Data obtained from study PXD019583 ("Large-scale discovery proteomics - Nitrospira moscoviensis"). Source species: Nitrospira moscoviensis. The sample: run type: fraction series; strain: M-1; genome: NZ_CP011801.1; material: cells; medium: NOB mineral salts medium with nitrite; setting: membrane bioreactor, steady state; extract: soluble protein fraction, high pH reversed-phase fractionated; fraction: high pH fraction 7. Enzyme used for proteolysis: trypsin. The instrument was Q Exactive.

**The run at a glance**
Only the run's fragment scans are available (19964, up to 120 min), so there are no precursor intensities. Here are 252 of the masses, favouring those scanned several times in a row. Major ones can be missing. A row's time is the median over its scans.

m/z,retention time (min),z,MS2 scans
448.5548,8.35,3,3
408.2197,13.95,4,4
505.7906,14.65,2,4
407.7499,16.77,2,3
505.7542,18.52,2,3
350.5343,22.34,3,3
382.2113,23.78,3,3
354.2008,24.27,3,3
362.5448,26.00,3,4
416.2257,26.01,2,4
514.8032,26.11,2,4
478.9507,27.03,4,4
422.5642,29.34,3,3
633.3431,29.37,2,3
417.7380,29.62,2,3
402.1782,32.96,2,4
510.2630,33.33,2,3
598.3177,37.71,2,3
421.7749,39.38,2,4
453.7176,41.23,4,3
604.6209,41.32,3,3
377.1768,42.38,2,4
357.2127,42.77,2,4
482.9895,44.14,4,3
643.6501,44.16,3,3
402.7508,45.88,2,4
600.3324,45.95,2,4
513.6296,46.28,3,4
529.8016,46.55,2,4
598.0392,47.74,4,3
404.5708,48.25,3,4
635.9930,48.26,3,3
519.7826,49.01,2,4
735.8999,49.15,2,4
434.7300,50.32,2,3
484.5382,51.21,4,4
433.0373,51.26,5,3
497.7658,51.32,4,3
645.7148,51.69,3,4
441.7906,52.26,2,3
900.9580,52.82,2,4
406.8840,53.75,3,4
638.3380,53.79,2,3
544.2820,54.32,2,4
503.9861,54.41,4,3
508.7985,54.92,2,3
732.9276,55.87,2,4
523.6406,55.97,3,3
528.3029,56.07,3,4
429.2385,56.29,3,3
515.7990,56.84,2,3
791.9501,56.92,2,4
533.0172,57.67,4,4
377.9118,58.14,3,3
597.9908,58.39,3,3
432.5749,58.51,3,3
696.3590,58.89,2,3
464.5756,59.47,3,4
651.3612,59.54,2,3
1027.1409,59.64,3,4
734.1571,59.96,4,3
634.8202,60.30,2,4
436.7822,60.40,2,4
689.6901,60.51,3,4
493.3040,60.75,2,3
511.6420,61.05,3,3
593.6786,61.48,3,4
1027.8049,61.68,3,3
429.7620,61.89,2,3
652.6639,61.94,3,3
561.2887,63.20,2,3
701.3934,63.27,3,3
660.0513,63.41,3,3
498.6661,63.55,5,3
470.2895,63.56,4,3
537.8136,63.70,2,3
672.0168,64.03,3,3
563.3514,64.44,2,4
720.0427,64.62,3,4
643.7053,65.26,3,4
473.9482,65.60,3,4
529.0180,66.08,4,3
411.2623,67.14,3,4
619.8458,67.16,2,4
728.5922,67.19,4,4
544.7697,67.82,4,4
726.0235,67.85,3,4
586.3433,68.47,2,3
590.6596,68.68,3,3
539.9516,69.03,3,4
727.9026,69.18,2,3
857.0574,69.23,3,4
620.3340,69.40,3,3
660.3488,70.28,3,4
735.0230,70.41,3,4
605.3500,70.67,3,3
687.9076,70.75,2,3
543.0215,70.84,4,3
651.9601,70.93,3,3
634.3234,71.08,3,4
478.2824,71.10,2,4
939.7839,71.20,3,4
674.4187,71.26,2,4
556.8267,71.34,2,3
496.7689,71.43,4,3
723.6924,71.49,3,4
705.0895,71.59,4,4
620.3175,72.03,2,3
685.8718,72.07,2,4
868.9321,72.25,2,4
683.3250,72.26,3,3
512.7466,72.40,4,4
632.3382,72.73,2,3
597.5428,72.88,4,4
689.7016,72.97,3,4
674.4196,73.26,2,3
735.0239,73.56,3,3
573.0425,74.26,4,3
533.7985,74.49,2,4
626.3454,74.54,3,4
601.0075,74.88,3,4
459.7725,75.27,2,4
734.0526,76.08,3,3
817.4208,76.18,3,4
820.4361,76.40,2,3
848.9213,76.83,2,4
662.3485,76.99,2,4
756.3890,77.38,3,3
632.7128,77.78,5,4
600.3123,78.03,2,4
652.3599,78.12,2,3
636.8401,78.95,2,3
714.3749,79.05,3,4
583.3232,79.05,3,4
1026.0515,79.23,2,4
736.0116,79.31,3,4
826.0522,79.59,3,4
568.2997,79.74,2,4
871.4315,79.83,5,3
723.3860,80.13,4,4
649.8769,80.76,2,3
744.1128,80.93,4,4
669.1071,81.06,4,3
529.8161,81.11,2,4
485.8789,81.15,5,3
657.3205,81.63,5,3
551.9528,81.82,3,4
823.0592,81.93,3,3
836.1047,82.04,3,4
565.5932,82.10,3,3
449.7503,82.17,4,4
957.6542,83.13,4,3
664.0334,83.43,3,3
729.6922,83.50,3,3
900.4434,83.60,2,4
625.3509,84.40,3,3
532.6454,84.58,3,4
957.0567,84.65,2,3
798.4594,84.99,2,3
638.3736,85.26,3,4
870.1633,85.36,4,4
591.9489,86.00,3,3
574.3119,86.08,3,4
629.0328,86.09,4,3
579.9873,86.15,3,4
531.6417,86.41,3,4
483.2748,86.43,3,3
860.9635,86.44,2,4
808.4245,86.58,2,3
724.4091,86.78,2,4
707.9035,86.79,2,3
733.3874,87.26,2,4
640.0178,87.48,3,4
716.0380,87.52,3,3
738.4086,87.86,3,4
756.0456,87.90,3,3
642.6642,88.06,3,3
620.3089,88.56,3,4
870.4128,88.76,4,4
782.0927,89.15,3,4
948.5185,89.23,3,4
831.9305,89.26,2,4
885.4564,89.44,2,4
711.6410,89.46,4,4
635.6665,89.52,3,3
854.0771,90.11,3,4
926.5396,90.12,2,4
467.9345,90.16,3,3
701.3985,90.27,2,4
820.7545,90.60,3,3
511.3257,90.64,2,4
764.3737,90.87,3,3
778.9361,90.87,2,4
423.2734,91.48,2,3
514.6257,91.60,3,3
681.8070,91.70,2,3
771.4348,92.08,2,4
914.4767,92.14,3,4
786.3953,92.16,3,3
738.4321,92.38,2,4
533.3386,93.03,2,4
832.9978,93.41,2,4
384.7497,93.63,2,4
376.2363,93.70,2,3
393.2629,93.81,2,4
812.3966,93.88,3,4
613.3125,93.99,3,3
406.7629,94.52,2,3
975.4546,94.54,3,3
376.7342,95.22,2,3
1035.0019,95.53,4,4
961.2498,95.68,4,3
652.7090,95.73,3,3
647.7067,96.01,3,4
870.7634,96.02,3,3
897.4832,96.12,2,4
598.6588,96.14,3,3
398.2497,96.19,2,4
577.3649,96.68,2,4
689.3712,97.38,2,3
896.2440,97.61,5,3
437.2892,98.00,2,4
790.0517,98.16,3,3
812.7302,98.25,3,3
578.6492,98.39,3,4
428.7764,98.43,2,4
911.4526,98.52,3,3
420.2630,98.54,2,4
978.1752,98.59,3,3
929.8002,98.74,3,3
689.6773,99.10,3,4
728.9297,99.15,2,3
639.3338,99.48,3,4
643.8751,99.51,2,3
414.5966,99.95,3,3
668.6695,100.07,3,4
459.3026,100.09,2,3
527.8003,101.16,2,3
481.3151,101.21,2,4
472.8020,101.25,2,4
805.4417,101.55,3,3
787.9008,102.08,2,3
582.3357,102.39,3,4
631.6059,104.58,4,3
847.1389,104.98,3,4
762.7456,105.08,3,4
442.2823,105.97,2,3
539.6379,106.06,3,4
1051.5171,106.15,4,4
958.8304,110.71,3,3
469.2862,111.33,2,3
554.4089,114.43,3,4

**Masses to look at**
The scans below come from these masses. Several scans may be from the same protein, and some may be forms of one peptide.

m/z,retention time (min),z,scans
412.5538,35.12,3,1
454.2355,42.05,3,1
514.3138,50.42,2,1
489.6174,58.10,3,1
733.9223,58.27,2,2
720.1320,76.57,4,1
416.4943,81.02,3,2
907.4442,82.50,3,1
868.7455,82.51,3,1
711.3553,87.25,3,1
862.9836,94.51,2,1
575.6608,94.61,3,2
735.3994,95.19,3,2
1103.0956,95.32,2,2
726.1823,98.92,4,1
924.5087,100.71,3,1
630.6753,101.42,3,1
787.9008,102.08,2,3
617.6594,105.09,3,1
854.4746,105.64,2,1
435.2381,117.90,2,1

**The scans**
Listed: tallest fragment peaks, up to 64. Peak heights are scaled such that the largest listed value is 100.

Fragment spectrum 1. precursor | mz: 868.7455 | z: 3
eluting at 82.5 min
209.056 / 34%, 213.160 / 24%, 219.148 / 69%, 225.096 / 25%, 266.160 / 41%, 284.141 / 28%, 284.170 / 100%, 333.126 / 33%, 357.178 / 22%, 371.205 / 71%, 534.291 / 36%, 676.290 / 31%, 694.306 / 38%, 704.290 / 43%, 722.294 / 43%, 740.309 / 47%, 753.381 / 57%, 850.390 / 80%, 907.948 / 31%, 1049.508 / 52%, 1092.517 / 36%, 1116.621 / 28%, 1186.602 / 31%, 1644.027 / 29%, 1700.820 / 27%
ID: not identified

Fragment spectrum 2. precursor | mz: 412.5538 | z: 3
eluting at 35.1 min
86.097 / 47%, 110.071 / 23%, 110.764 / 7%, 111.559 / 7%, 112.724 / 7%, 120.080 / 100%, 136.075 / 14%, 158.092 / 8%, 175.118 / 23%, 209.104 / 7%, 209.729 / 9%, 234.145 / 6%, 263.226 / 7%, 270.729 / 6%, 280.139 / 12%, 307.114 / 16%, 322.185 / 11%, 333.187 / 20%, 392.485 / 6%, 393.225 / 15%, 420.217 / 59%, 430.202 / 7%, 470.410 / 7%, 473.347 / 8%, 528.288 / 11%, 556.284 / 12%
ID: IAHAYLFSGTR - 99%
Identified fragments:
86.097: Imm-L/I
110.071: Imm-H
120.080: Imm-F
136.075: Imm-Y
158.092: y1-NH3
175.118: y1
209.104: int(AH)
280.139: int(AHA)
322.185: b3
333.187: y3
393.225: b4
420.217: y4
528.288: a5
556.284: b5

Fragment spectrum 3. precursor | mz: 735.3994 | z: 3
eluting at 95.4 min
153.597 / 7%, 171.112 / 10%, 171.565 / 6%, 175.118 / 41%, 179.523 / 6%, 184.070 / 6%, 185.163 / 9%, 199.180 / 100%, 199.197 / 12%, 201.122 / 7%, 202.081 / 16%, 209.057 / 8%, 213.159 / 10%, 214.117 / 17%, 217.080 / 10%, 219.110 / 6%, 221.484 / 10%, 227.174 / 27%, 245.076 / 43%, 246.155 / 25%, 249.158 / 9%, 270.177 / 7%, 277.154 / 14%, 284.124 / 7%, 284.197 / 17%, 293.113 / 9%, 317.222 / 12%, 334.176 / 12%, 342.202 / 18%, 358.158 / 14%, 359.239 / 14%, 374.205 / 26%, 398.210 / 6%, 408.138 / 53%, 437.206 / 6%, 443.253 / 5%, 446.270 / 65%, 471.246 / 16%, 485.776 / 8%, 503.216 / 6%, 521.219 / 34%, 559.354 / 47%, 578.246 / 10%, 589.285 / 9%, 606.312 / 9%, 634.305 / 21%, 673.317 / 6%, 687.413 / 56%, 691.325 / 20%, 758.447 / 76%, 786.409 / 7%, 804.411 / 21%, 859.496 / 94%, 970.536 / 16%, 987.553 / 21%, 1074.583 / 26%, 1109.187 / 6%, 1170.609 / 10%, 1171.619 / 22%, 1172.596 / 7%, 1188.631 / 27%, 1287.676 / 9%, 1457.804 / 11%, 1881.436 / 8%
ID: LIDEYIGLVNSQTAQLSIAR - 99%
Identified fragments:
171.112: int(IG)
175.118: y1
184.070: int(NS-H2O)
185.163: int(LV-CO)
199.180: a2
201.122: int(LS)
202.081: int(NS)
213.159: int(LV)
214.117: int(VN)
217.080: int(DE-CO)
227.174: b2
245.076: int(DE)
246.155: y2
249.158: int(YI-CO)
277.154: int(YI)
284.197: int(IGL)
293.113: int(EY)
334.176: int(YIG)
342.202: b3
358.158: int(IDE)
359.239: y3
408.138: int(DEY)
446.270: y4
471.246: b4
521.219: int(IDEY)
559.354: y5
606.312: a5
634.305: b5
687.413: y6
758.447: y7
786.409: b7-H2O
804.411: b7
859.496: y8
970.536: y9-NH3
987.553: y9
1074.583: y10
1170.609: y11-H2O
1188.631: y11
1457.804: y14

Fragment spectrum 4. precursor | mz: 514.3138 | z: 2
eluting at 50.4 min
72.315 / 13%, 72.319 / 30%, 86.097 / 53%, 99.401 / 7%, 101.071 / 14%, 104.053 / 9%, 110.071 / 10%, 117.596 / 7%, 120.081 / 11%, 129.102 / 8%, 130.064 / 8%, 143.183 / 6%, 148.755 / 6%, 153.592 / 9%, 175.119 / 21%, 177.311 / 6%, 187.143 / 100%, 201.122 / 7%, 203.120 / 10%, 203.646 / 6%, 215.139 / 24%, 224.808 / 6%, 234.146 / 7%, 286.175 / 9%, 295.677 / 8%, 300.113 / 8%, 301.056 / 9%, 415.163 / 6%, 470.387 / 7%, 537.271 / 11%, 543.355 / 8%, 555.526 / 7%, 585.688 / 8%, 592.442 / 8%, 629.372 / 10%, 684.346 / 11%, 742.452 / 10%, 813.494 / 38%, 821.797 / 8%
ID: TIALNVQLR - 99%
Identified fragments:
86.097: Imm-L/I
101.071: Imm-Q
175.119: y1
187.143: a2
215.139: b2
286.175: b3
629.372: y5
742.452: y6
813.494: y7

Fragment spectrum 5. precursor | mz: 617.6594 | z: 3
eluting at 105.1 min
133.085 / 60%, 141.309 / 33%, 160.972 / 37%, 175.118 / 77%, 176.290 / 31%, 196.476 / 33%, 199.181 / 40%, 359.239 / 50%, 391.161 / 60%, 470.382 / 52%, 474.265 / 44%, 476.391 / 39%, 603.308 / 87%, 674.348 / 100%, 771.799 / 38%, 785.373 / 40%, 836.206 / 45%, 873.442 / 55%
ID: FQDLLTIFAQAEDALR - 90%
Identified fragments:
175.118: y1
359.239: y3
391.161: b3
474.265: y4
603.308: y5
674.348: y6
785.373: y7-NH3
873.442: y8

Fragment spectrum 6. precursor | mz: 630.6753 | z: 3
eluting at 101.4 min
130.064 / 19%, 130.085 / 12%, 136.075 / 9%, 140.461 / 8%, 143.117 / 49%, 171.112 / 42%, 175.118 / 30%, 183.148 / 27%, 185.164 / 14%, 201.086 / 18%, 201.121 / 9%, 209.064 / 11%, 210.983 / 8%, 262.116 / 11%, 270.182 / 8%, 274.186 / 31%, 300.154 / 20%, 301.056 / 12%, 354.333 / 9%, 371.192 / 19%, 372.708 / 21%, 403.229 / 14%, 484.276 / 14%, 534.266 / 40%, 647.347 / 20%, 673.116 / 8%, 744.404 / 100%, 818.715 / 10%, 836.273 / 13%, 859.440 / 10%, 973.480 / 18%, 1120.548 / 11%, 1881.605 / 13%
ID: GTFEVLPTGARWPRFR - 90%
Identified fragments:
175.118: y1
372.708: y5-NH3++
534.266: b5
647.347: b6
744.404: b7
973.480: b10

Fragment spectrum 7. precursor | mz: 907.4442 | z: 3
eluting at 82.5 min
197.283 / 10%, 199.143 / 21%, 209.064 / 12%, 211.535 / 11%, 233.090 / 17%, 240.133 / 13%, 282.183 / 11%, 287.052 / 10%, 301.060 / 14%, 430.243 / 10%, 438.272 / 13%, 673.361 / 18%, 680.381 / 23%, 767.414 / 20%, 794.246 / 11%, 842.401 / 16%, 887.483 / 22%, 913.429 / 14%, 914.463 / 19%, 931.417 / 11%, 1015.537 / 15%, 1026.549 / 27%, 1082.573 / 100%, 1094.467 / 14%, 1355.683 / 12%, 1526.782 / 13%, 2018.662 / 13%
ID: YSTPGPAGAEYVAVC[Carbamidomethyl]LPAFSPATVHR selected as M+2 - 60%
Identified fragments:
233.090: b2-H2O
282.183: int(LPA)
680.381: y6
767.414: y7
931.417: b10
1082.573: y10
1094.467: b11
1355.683: y12

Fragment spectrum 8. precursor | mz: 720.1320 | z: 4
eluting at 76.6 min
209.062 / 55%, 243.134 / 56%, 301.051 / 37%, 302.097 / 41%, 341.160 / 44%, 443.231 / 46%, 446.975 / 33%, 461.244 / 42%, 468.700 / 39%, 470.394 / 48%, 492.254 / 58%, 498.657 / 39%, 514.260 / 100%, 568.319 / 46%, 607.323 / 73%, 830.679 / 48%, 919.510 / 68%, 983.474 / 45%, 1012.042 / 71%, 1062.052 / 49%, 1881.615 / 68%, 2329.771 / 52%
ID: LENIDVPEQWSQLAVDILAQKYFR selected as M+2 - 30%; VGDEIEIVGLRPTQSTVVTGVEM[Oxidation]FRK selected as M+1 - 5%
Identified fragments (top candidate):
243.134: b2
568.319: y9-H2O++
919.510: y15++

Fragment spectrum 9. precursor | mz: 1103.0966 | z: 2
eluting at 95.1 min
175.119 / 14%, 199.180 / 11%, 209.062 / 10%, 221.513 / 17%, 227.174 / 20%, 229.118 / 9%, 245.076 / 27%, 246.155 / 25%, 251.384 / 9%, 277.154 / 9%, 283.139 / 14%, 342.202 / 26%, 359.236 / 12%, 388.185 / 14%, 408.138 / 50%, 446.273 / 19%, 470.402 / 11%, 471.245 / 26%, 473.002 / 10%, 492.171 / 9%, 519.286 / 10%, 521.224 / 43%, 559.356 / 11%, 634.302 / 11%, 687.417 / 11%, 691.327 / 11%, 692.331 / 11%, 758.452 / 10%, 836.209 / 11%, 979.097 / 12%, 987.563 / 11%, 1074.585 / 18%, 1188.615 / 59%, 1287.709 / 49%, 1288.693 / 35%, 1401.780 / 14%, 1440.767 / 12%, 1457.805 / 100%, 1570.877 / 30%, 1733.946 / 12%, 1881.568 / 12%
ID: LIDEYIGLVNSQTAQLSIAR selected as M+1 - 99%
Identified fragments:
175.119: y1
199.180: a2
227.174: b2
229.118: int(ID)
245.076: int(DE)
246.155: y2
277.154: int(YI)
342.202: b3
359.236: y3
388.185: int(SQTA)
408.138: int(DEY)
446.273: y4
471.245: b4
521.224: int(IDEY)
559.356: y5
634.302: b5
687.417: y6
758.452: y7
987.563: y9
1074.585: y10
1188.615: y11
1287.709: y12
1440.767: y14-NH3
1457.805: y14
1570.877: y15
1733.946: y16

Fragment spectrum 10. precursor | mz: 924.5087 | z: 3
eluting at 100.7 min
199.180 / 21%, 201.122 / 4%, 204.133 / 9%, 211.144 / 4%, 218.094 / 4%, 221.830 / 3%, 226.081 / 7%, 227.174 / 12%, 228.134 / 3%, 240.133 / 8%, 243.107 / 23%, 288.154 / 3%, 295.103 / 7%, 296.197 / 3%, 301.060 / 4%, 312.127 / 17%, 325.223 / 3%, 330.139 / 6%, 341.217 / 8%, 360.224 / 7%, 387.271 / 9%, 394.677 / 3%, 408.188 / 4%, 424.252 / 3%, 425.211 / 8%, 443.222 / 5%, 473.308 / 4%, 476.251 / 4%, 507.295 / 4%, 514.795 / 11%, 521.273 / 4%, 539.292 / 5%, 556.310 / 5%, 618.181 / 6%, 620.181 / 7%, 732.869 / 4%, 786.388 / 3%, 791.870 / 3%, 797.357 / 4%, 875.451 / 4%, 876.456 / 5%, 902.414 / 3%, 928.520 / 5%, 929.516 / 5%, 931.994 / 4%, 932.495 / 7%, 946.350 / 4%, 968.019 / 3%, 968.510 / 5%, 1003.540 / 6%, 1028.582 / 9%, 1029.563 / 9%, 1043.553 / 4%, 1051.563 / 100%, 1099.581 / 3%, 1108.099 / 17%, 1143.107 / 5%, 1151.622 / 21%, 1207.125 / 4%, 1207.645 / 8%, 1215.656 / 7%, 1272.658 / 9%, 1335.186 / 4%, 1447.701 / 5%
ID: IINQSLPAALATLGYTDEQIRDIVR selected as M+1 - 90%
Identified fragments:
199.180: a2
201.122: int(SL)
211.144: int(LP)
227.174: b2
228.134: int(IN)
240.133: int(PAA)
243.107: int(NQ)
312.127: int(NQS-H2O)
330.139: int(NQS)
341.217: b3
387.271: y3
424.252: int(PAALA)
443.222: int(INQS)
514.795: y8++
539.292: b5-NH3
556.310: b5
732.869: y12++
875.451: y15++
931.994: y16++
932.495: y16++ M+1
1028.582: y8
1051.563: y19++
1099.581: y20-NH3++
1108.099: y20++
1143.107: y21-NH3++
1151.622: y21++
1207.125: y22-NH3++
1215.656: y22++
1272.658: y23++
1447.701: y12-NH3

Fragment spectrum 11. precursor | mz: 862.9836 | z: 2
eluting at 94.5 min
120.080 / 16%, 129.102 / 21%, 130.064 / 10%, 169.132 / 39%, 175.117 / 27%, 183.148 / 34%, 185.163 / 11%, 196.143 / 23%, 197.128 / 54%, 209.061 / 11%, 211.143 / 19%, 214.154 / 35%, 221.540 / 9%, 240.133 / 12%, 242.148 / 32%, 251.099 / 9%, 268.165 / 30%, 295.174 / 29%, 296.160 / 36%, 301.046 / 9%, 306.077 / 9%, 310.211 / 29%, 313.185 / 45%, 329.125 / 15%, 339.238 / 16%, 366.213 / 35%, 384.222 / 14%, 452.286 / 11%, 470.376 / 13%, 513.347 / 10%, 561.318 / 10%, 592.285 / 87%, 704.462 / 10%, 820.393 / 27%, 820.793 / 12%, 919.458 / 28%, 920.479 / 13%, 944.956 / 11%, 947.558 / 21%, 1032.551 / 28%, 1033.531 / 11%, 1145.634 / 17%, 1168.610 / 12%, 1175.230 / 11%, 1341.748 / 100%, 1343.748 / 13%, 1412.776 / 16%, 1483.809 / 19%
ID: QLAAPVLLVIDGSAMAR - 99%
Identified fragments:
169.132: int(PV-CO)
175.117: y1
197.128: int(PV)
214.154: a2
240.133: int(AAP)
242.148: b2
268.165: int(APV)
295.174: b3-H2O
296.160: b3-NH3
310.211: int(PVL)
313.185: b3
366.213: b4-H2O
384.222: b4
592.285: y6
820.393: y8
919.458: y9
1032.551: y10
1145.634: y11
1341.748: y13
1412.776: y14
1483.809: y15

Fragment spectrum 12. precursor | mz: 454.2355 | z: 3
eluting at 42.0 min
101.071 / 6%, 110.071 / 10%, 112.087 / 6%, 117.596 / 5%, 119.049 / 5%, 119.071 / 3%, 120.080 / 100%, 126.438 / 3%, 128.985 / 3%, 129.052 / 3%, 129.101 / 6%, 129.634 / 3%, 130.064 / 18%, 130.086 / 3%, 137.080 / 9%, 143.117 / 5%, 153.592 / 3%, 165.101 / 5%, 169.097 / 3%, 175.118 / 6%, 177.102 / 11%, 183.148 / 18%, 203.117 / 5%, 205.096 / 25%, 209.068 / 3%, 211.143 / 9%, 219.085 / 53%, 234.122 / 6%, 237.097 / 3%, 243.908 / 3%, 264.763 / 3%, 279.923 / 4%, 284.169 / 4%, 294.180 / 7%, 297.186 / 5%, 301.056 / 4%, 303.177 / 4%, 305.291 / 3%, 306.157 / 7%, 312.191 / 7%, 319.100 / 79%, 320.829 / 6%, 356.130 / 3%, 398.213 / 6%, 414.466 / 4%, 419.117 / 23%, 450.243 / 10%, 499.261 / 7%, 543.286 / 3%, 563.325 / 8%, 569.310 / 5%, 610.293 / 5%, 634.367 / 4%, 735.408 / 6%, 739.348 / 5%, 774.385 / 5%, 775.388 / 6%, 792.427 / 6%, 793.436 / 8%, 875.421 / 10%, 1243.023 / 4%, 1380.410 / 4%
ID: FGAPLTFQTGGHK - 99%
Identified fragments:
101.071: Imm-Q
110.071: Imm-H
120.080: Imm-F
129.101: y1-H2O
130.086: y1-NH3
177.102: a2
205.096: b2
284.169: y2
294.180: int(PLT-H2O)
312.191: int(PLT)
398.213: y4
499.261: y5
543.286: y10++
569.310: b6-H2O
610.293: y6-NH3
774.385: y7
875.421: y8

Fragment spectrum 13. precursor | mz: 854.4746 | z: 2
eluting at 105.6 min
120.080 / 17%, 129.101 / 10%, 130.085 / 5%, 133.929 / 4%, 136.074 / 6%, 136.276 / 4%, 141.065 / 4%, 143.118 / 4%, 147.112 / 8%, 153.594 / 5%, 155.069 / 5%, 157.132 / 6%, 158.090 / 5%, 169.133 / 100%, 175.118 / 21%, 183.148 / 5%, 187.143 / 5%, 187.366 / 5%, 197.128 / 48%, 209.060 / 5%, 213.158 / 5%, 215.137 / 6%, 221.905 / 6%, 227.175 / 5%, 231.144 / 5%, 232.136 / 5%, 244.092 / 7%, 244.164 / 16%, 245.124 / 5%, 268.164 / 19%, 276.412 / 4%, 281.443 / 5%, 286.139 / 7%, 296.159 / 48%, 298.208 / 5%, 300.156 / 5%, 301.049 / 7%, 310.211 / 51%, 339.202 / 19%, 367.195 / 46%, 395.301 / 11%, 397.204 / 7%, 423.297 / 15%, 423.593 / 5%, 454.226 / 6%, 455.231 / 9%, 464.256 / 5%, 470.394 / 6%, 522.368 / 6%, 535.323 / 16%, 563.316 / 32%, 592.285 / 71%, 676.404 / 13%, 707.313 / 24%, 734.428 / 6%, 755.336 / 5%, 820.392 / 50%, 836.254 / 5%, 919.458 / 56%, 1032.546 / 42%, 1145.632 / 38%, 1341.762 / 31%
Compared with scan 11, the neutral mass is about 17.02 Da lighter. Recurring here: scan 11's y1, y6, y8, y9, y10, y11 and y13. Moved by the same mass: scan 11's b3 to 296.159, b4 to 367.195.
ID: [Gln->pyro-Glu]-QLAAPVLLVIDGSAMAR - 99%
Identified fragments:
158.090: y1-NH3
175.118: y1
197.128: a2
213.158: int(VL)
227.175: int(LL)
268.164: a3
286.139: int(IDG)
296.159: b3
310.211: int(PVL)
339.202: a4
367.195: b4
423.297: int(PVLL)
464.256: b5
535.323: a6
563.316: b6
592.285: y6
676.404: b7
707.313: y7
820.392: y8
919.458: y9
1032.546: y10
1145.632: y11
1341.762: y13

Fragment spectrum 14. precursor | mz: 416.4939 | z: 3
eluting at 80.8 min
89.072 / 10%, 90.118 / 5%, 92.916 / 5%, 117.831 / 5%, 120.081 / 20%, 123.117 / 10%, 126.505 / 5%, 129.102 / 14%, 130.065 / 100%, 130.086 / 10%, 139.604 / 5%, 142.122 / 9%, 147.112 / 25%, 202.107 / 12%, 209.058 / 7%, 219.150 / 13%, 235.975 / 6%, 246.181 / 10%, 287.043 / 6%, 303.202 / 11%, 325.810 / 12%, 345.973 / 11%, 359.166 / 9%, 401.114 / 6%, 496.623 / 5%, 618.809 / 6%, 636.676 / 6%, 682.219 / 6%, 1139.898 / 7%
ID: not identified

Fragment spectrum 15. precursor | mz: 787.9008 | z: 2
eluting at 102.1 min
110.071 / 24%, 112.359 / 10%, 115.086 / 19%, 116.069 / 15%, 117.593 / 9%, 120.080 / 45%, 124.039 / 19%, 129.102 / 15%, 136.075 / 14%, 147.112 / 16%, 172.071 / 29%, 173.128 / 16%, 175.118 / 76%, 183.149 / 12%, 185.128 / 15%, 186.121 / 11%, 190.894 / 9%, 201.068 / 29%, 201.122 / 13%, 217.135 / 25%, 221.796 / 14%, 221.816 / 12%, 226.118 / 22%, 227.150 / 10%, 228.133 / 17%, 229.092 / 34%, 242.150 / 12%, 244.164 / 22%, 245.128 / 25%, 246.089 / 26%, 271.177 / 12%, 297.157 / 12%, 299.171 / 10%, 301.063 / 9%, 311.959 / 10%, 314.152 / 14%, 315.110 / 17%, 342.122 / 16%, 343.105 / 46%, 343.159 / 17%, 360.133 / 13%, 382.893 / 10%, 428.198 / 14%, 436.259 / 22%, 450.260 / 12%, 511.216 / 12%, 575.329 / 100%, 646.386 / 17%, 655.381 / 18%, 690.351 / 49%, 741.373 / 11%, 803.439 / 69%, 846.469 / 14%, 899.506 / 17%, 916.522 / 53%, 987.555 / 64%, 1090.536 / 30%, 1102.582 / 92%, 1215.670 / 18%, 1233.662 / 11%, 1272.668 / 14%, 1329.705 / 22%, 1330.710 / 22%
ID: no reliable match

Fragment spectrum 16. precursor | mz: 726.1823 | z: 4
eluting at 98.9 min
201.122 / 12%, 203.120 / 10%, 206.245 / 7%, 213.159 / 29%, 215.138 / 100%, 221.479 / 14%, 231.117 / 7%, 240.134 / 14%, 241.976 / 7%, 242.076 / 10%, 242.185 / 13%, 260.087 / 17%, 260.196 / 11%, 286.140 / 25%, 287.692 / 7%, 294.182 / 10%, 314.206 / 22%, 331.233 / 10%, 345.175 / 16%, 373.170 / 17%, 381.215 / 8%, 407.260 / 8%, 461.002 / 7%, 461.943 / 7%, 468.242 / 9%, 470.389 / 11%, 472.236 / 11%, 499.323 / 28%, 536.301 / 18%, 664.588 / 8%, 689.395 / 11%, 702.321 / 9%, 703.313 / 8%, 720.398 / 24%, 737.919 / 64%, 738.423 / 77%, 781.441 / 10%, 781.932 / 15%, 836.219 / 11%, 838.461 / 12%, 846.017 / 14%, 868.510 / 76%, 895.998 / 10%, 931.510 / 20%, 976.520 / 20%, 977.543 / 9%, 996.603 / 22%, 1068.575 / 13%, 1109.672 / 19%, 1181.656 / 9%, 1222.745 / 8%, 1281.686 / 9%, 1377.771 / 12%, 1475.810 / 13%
ID: not identified

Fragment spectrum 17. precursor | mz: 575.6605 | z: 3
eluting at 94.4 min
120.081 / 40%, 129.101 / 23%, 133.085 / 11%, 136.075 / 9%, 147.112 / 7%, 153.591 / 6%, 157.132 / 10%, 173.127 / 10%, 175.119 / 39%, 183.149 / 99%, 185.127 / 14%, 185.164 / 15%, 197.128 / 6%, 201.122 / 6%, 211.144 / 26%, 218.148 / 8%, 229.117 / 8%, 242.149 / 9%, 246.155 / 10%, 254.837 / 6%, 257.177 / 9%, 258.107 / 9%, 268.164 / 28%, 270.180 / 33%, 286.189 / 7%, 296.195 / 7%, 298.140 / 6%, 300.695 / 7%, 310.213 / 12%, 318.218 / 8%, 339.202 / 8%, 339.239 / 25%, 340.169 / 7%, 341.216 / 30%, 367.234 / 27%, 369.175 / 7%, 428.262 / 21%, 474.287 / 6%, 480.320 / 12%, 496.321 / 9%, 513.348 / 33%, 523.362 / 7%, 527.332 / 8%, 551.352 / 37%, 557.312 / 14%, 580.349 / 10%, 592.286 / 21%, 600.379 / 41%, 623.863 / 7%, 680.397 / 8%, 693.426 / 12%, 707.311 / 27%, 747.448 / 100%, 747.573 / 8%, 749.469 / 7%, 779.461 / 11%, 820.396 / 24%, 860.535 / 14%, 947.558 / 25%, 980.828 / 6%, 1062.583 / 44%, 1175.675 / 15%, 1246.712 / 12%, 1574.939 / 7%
The same neutral mass as scan 11, in a different charge state and at about the same time. Recurring here: scan 11's b2, y1, y6 and y8.
ID: QLAAPVLLVIDGSAMAR - 90%
Identified fragments:
175.119: y1
242.149: b2
246.155: y2
580.349: b6
592.286: y6
693.426: b7
707.311: y7
820.396: y8

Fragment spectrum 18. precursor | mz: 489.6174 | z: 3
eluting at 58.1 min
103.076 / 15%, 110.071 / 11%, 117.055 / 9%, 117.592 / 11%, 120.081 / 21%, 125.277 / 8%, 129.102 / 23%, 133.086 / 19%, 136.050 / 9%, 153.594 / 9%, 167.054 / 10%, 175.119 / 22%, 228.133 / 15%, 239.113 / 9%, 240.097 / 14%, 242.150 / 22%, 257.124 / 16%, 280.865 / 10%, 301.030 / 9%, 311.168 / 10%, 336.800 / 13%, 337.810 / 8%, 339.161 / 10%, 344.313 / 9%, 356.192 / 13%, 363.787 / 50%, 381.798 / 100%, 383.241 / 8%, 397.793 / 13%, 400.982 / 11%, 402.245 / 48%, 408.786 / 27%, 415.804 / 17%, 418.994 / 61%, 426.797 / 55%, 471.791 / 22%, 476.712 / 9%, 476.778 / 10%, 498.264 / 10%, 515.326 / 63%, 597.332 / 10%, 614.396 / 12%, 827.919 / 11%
ID: LQQQVQQVIGGLR - 99%
Identified fragments:
175.119: y1
228.133: int(IGG)
242.150: b2
356.192: int(QQV)
402.245: y4
476.778: y9-NH3++
498.264: b4
515.326: y5
597.332: b5
614.396: y6

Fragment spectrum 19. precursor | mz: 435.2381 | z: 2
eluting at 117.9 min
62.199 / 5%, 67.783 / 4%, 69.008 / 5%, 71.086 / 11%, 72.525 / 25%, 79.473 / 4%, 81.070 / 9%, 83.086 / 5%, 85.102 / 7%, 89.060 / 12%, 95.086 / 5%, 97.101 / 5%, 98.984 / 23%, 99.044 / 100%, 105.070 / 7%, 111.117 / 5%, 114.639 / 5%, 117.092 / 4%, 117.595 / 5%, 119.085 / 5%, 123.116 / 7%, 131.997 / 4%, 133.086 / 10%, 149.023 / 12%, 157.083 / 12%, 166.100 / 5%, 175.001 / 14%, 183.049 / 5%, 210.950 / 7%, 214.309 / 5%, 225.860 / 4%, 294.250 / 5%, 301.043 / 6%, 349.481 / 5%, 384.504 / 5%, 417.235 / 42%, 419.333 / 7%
ID: unidentified

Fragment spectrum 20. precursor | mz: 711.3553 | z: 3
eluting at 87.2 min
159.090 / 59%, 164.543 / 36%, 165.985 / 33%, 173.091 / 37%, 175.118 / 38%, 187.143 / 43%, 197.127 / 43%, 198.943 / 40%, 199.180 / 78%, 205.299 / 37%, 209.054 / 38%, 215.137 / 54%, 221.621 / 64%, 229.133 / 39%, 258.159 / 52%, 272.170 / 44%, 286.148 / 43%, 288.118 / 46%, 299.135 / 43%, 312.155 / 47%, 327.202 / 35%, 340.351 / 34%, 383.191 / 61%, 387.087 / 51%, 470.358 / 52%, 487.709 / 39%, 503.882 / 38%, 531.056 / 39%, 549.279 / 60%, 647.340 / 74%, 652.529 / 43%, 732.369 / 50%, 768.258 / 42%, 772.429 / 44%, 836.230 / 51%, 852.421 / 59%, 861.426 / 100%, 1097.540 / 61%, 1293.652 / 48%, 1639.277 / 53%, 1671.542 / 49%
ID: ASGTLFFDPVHVEAMNLAGR - 90%
Identified fragments:
175.118: y1
286.148: y3-NH3
299.135: b4-H2O
312.155: int(DPV)
549.279: y10++
647.340: y12++
732.369: y7
861.426: y8
1097.540: y10
1293.652: y12

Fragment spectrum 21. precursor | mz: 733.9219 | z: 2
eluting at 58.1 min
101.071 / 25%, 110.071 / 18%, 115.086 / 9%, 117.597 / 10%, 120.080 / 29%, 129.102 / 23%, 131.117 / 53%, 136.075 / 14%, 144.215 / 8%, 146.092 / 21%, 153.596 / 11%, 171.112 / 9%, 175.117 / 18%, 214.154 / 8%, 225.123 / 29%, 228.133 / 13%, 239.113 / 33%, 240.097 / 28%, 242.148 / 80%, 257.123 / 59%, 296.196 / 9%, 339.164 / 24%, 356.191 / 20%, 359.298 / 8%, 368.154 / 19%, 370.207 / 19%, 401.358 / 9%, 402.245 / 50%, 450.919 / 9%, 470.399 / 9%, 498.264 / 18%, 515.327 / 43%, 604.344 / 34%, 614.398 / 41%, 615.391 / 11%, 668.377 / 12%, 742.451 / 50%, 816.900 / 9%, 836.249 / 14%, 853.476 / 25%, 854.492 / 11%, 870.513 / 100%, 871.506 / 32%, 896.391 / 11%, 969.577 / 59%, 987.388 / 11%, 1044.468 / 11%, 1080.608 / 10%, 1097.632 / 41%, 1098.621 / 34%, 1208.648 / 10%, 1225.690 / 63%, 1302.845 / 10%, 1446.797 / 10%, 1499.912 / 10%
The same neutral mass as scan 18, at another charge and at about the same time. The peaks in common include scan 18's b2, b4, y1, y4, y5 and y6.
ID: LQQQVQQVIGGLR - 99%
Identified fragments:
101.071: Imm-Q
171.112: int(IG)
175.117: y1
214.154: a2
225.123: b2-NH3
228.133: int(QV)
242.148: b2
257.123: int(QQ)
356.191: int(QQV)
370.207: b3
402.245: y4
498.264: b4
515.327: y5
614.398: y6
742.451: y7
853.476: y8-NH3
870.513: y8
969.577: y9
1080.608: y10-NH3
1097.632: y10
1225.690: y11

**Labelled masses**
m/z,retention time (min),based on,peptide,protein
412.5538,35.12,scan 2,IAHAYLFSGTR,dnaX
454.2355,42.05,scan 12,FGAPLTFQTGGHK,Putative Acyltransferase (A0A0K2G7E9)
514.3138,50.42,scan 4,TIALNVQLR,Uncharacterized protein (A0A0K2G9G4)
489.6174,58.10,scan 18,LQQQVQQVIGGLR,Uncharacterized protein (A0A0K2G9G4)
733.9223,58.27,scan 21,LQQQVQQVIGGLR,Uncharacterized protein (A0A0K2G9G4)
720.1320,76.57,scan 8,LENIDVPEQWSQLAVDILAQKYFR selected as M+2 (only a guess),"nrdJ, if the peptide is right"
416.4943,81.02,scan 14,unassigned,-
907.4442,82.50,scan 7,YSTPGPAGAEYVAVC[Carbamidomethyl]LPAFSPATVHR selected as M+2 (uncertain),"Cupin (A0A0K2GHS6), if the peptide is right"
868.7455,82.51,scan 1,unassigned,-
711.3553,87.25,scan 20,ASGTLFFDPVHVEAMNLAGR,Uncharacterized protein (A0A0K2GDA0)
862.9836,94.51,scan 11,QLAAPVLLVIDGSAMAR,cbiA
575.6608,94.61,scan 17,QLAAPVLLVIDGSAMAR,cbiA
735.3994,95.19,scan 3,LIDEYIGLVNSQTAQLSIAR,Cupin (A0A0K2GHS6)
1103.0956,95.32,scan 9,LIDEYIGLVNSQTAQLSIAR selected as M+1,Cupin (A0A0K2GHS6)
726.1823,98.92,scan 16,unassigned,-
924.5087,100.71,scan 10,IINQSLPAALATLGYTDEQIRDIVR selected as M+1,nrdJ
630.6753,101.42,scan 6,GTFEVLPTGARWPRFR,Putative Acyltransferase (A0A0K2G7E9)
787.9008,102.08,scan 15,unassigned,-
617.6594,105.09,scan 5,FQDLLTIFAQAEDALR,dnaX
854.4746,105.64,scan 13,[Gln->pyro-Glu]-QLAAPVLLVIDGSAMAR,cbiA
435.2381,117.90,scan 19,unassigned,-

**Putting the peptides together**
- Scans 2 and 5: 2 peptides of DNA polymerase III subunit gamma/tau (dnaX, A0A0K2G706). These scans cover residues 37-47 and 329-344 of its 592 residues.
- Scans 4, 18 and 21: 2 peptides of Uncharacterized protein (NITMOv2_1149, A0A0K2G9G4). These scans cover residues 8-16 and 86-98 of its 115 residues.
- Scans 6 and 12: 2 peptides of Putative Acyltransferase (NITMOv2_0358, A0A0K2G7E9). These scans cover residues 146-161 and 167-179 of its 230 residues.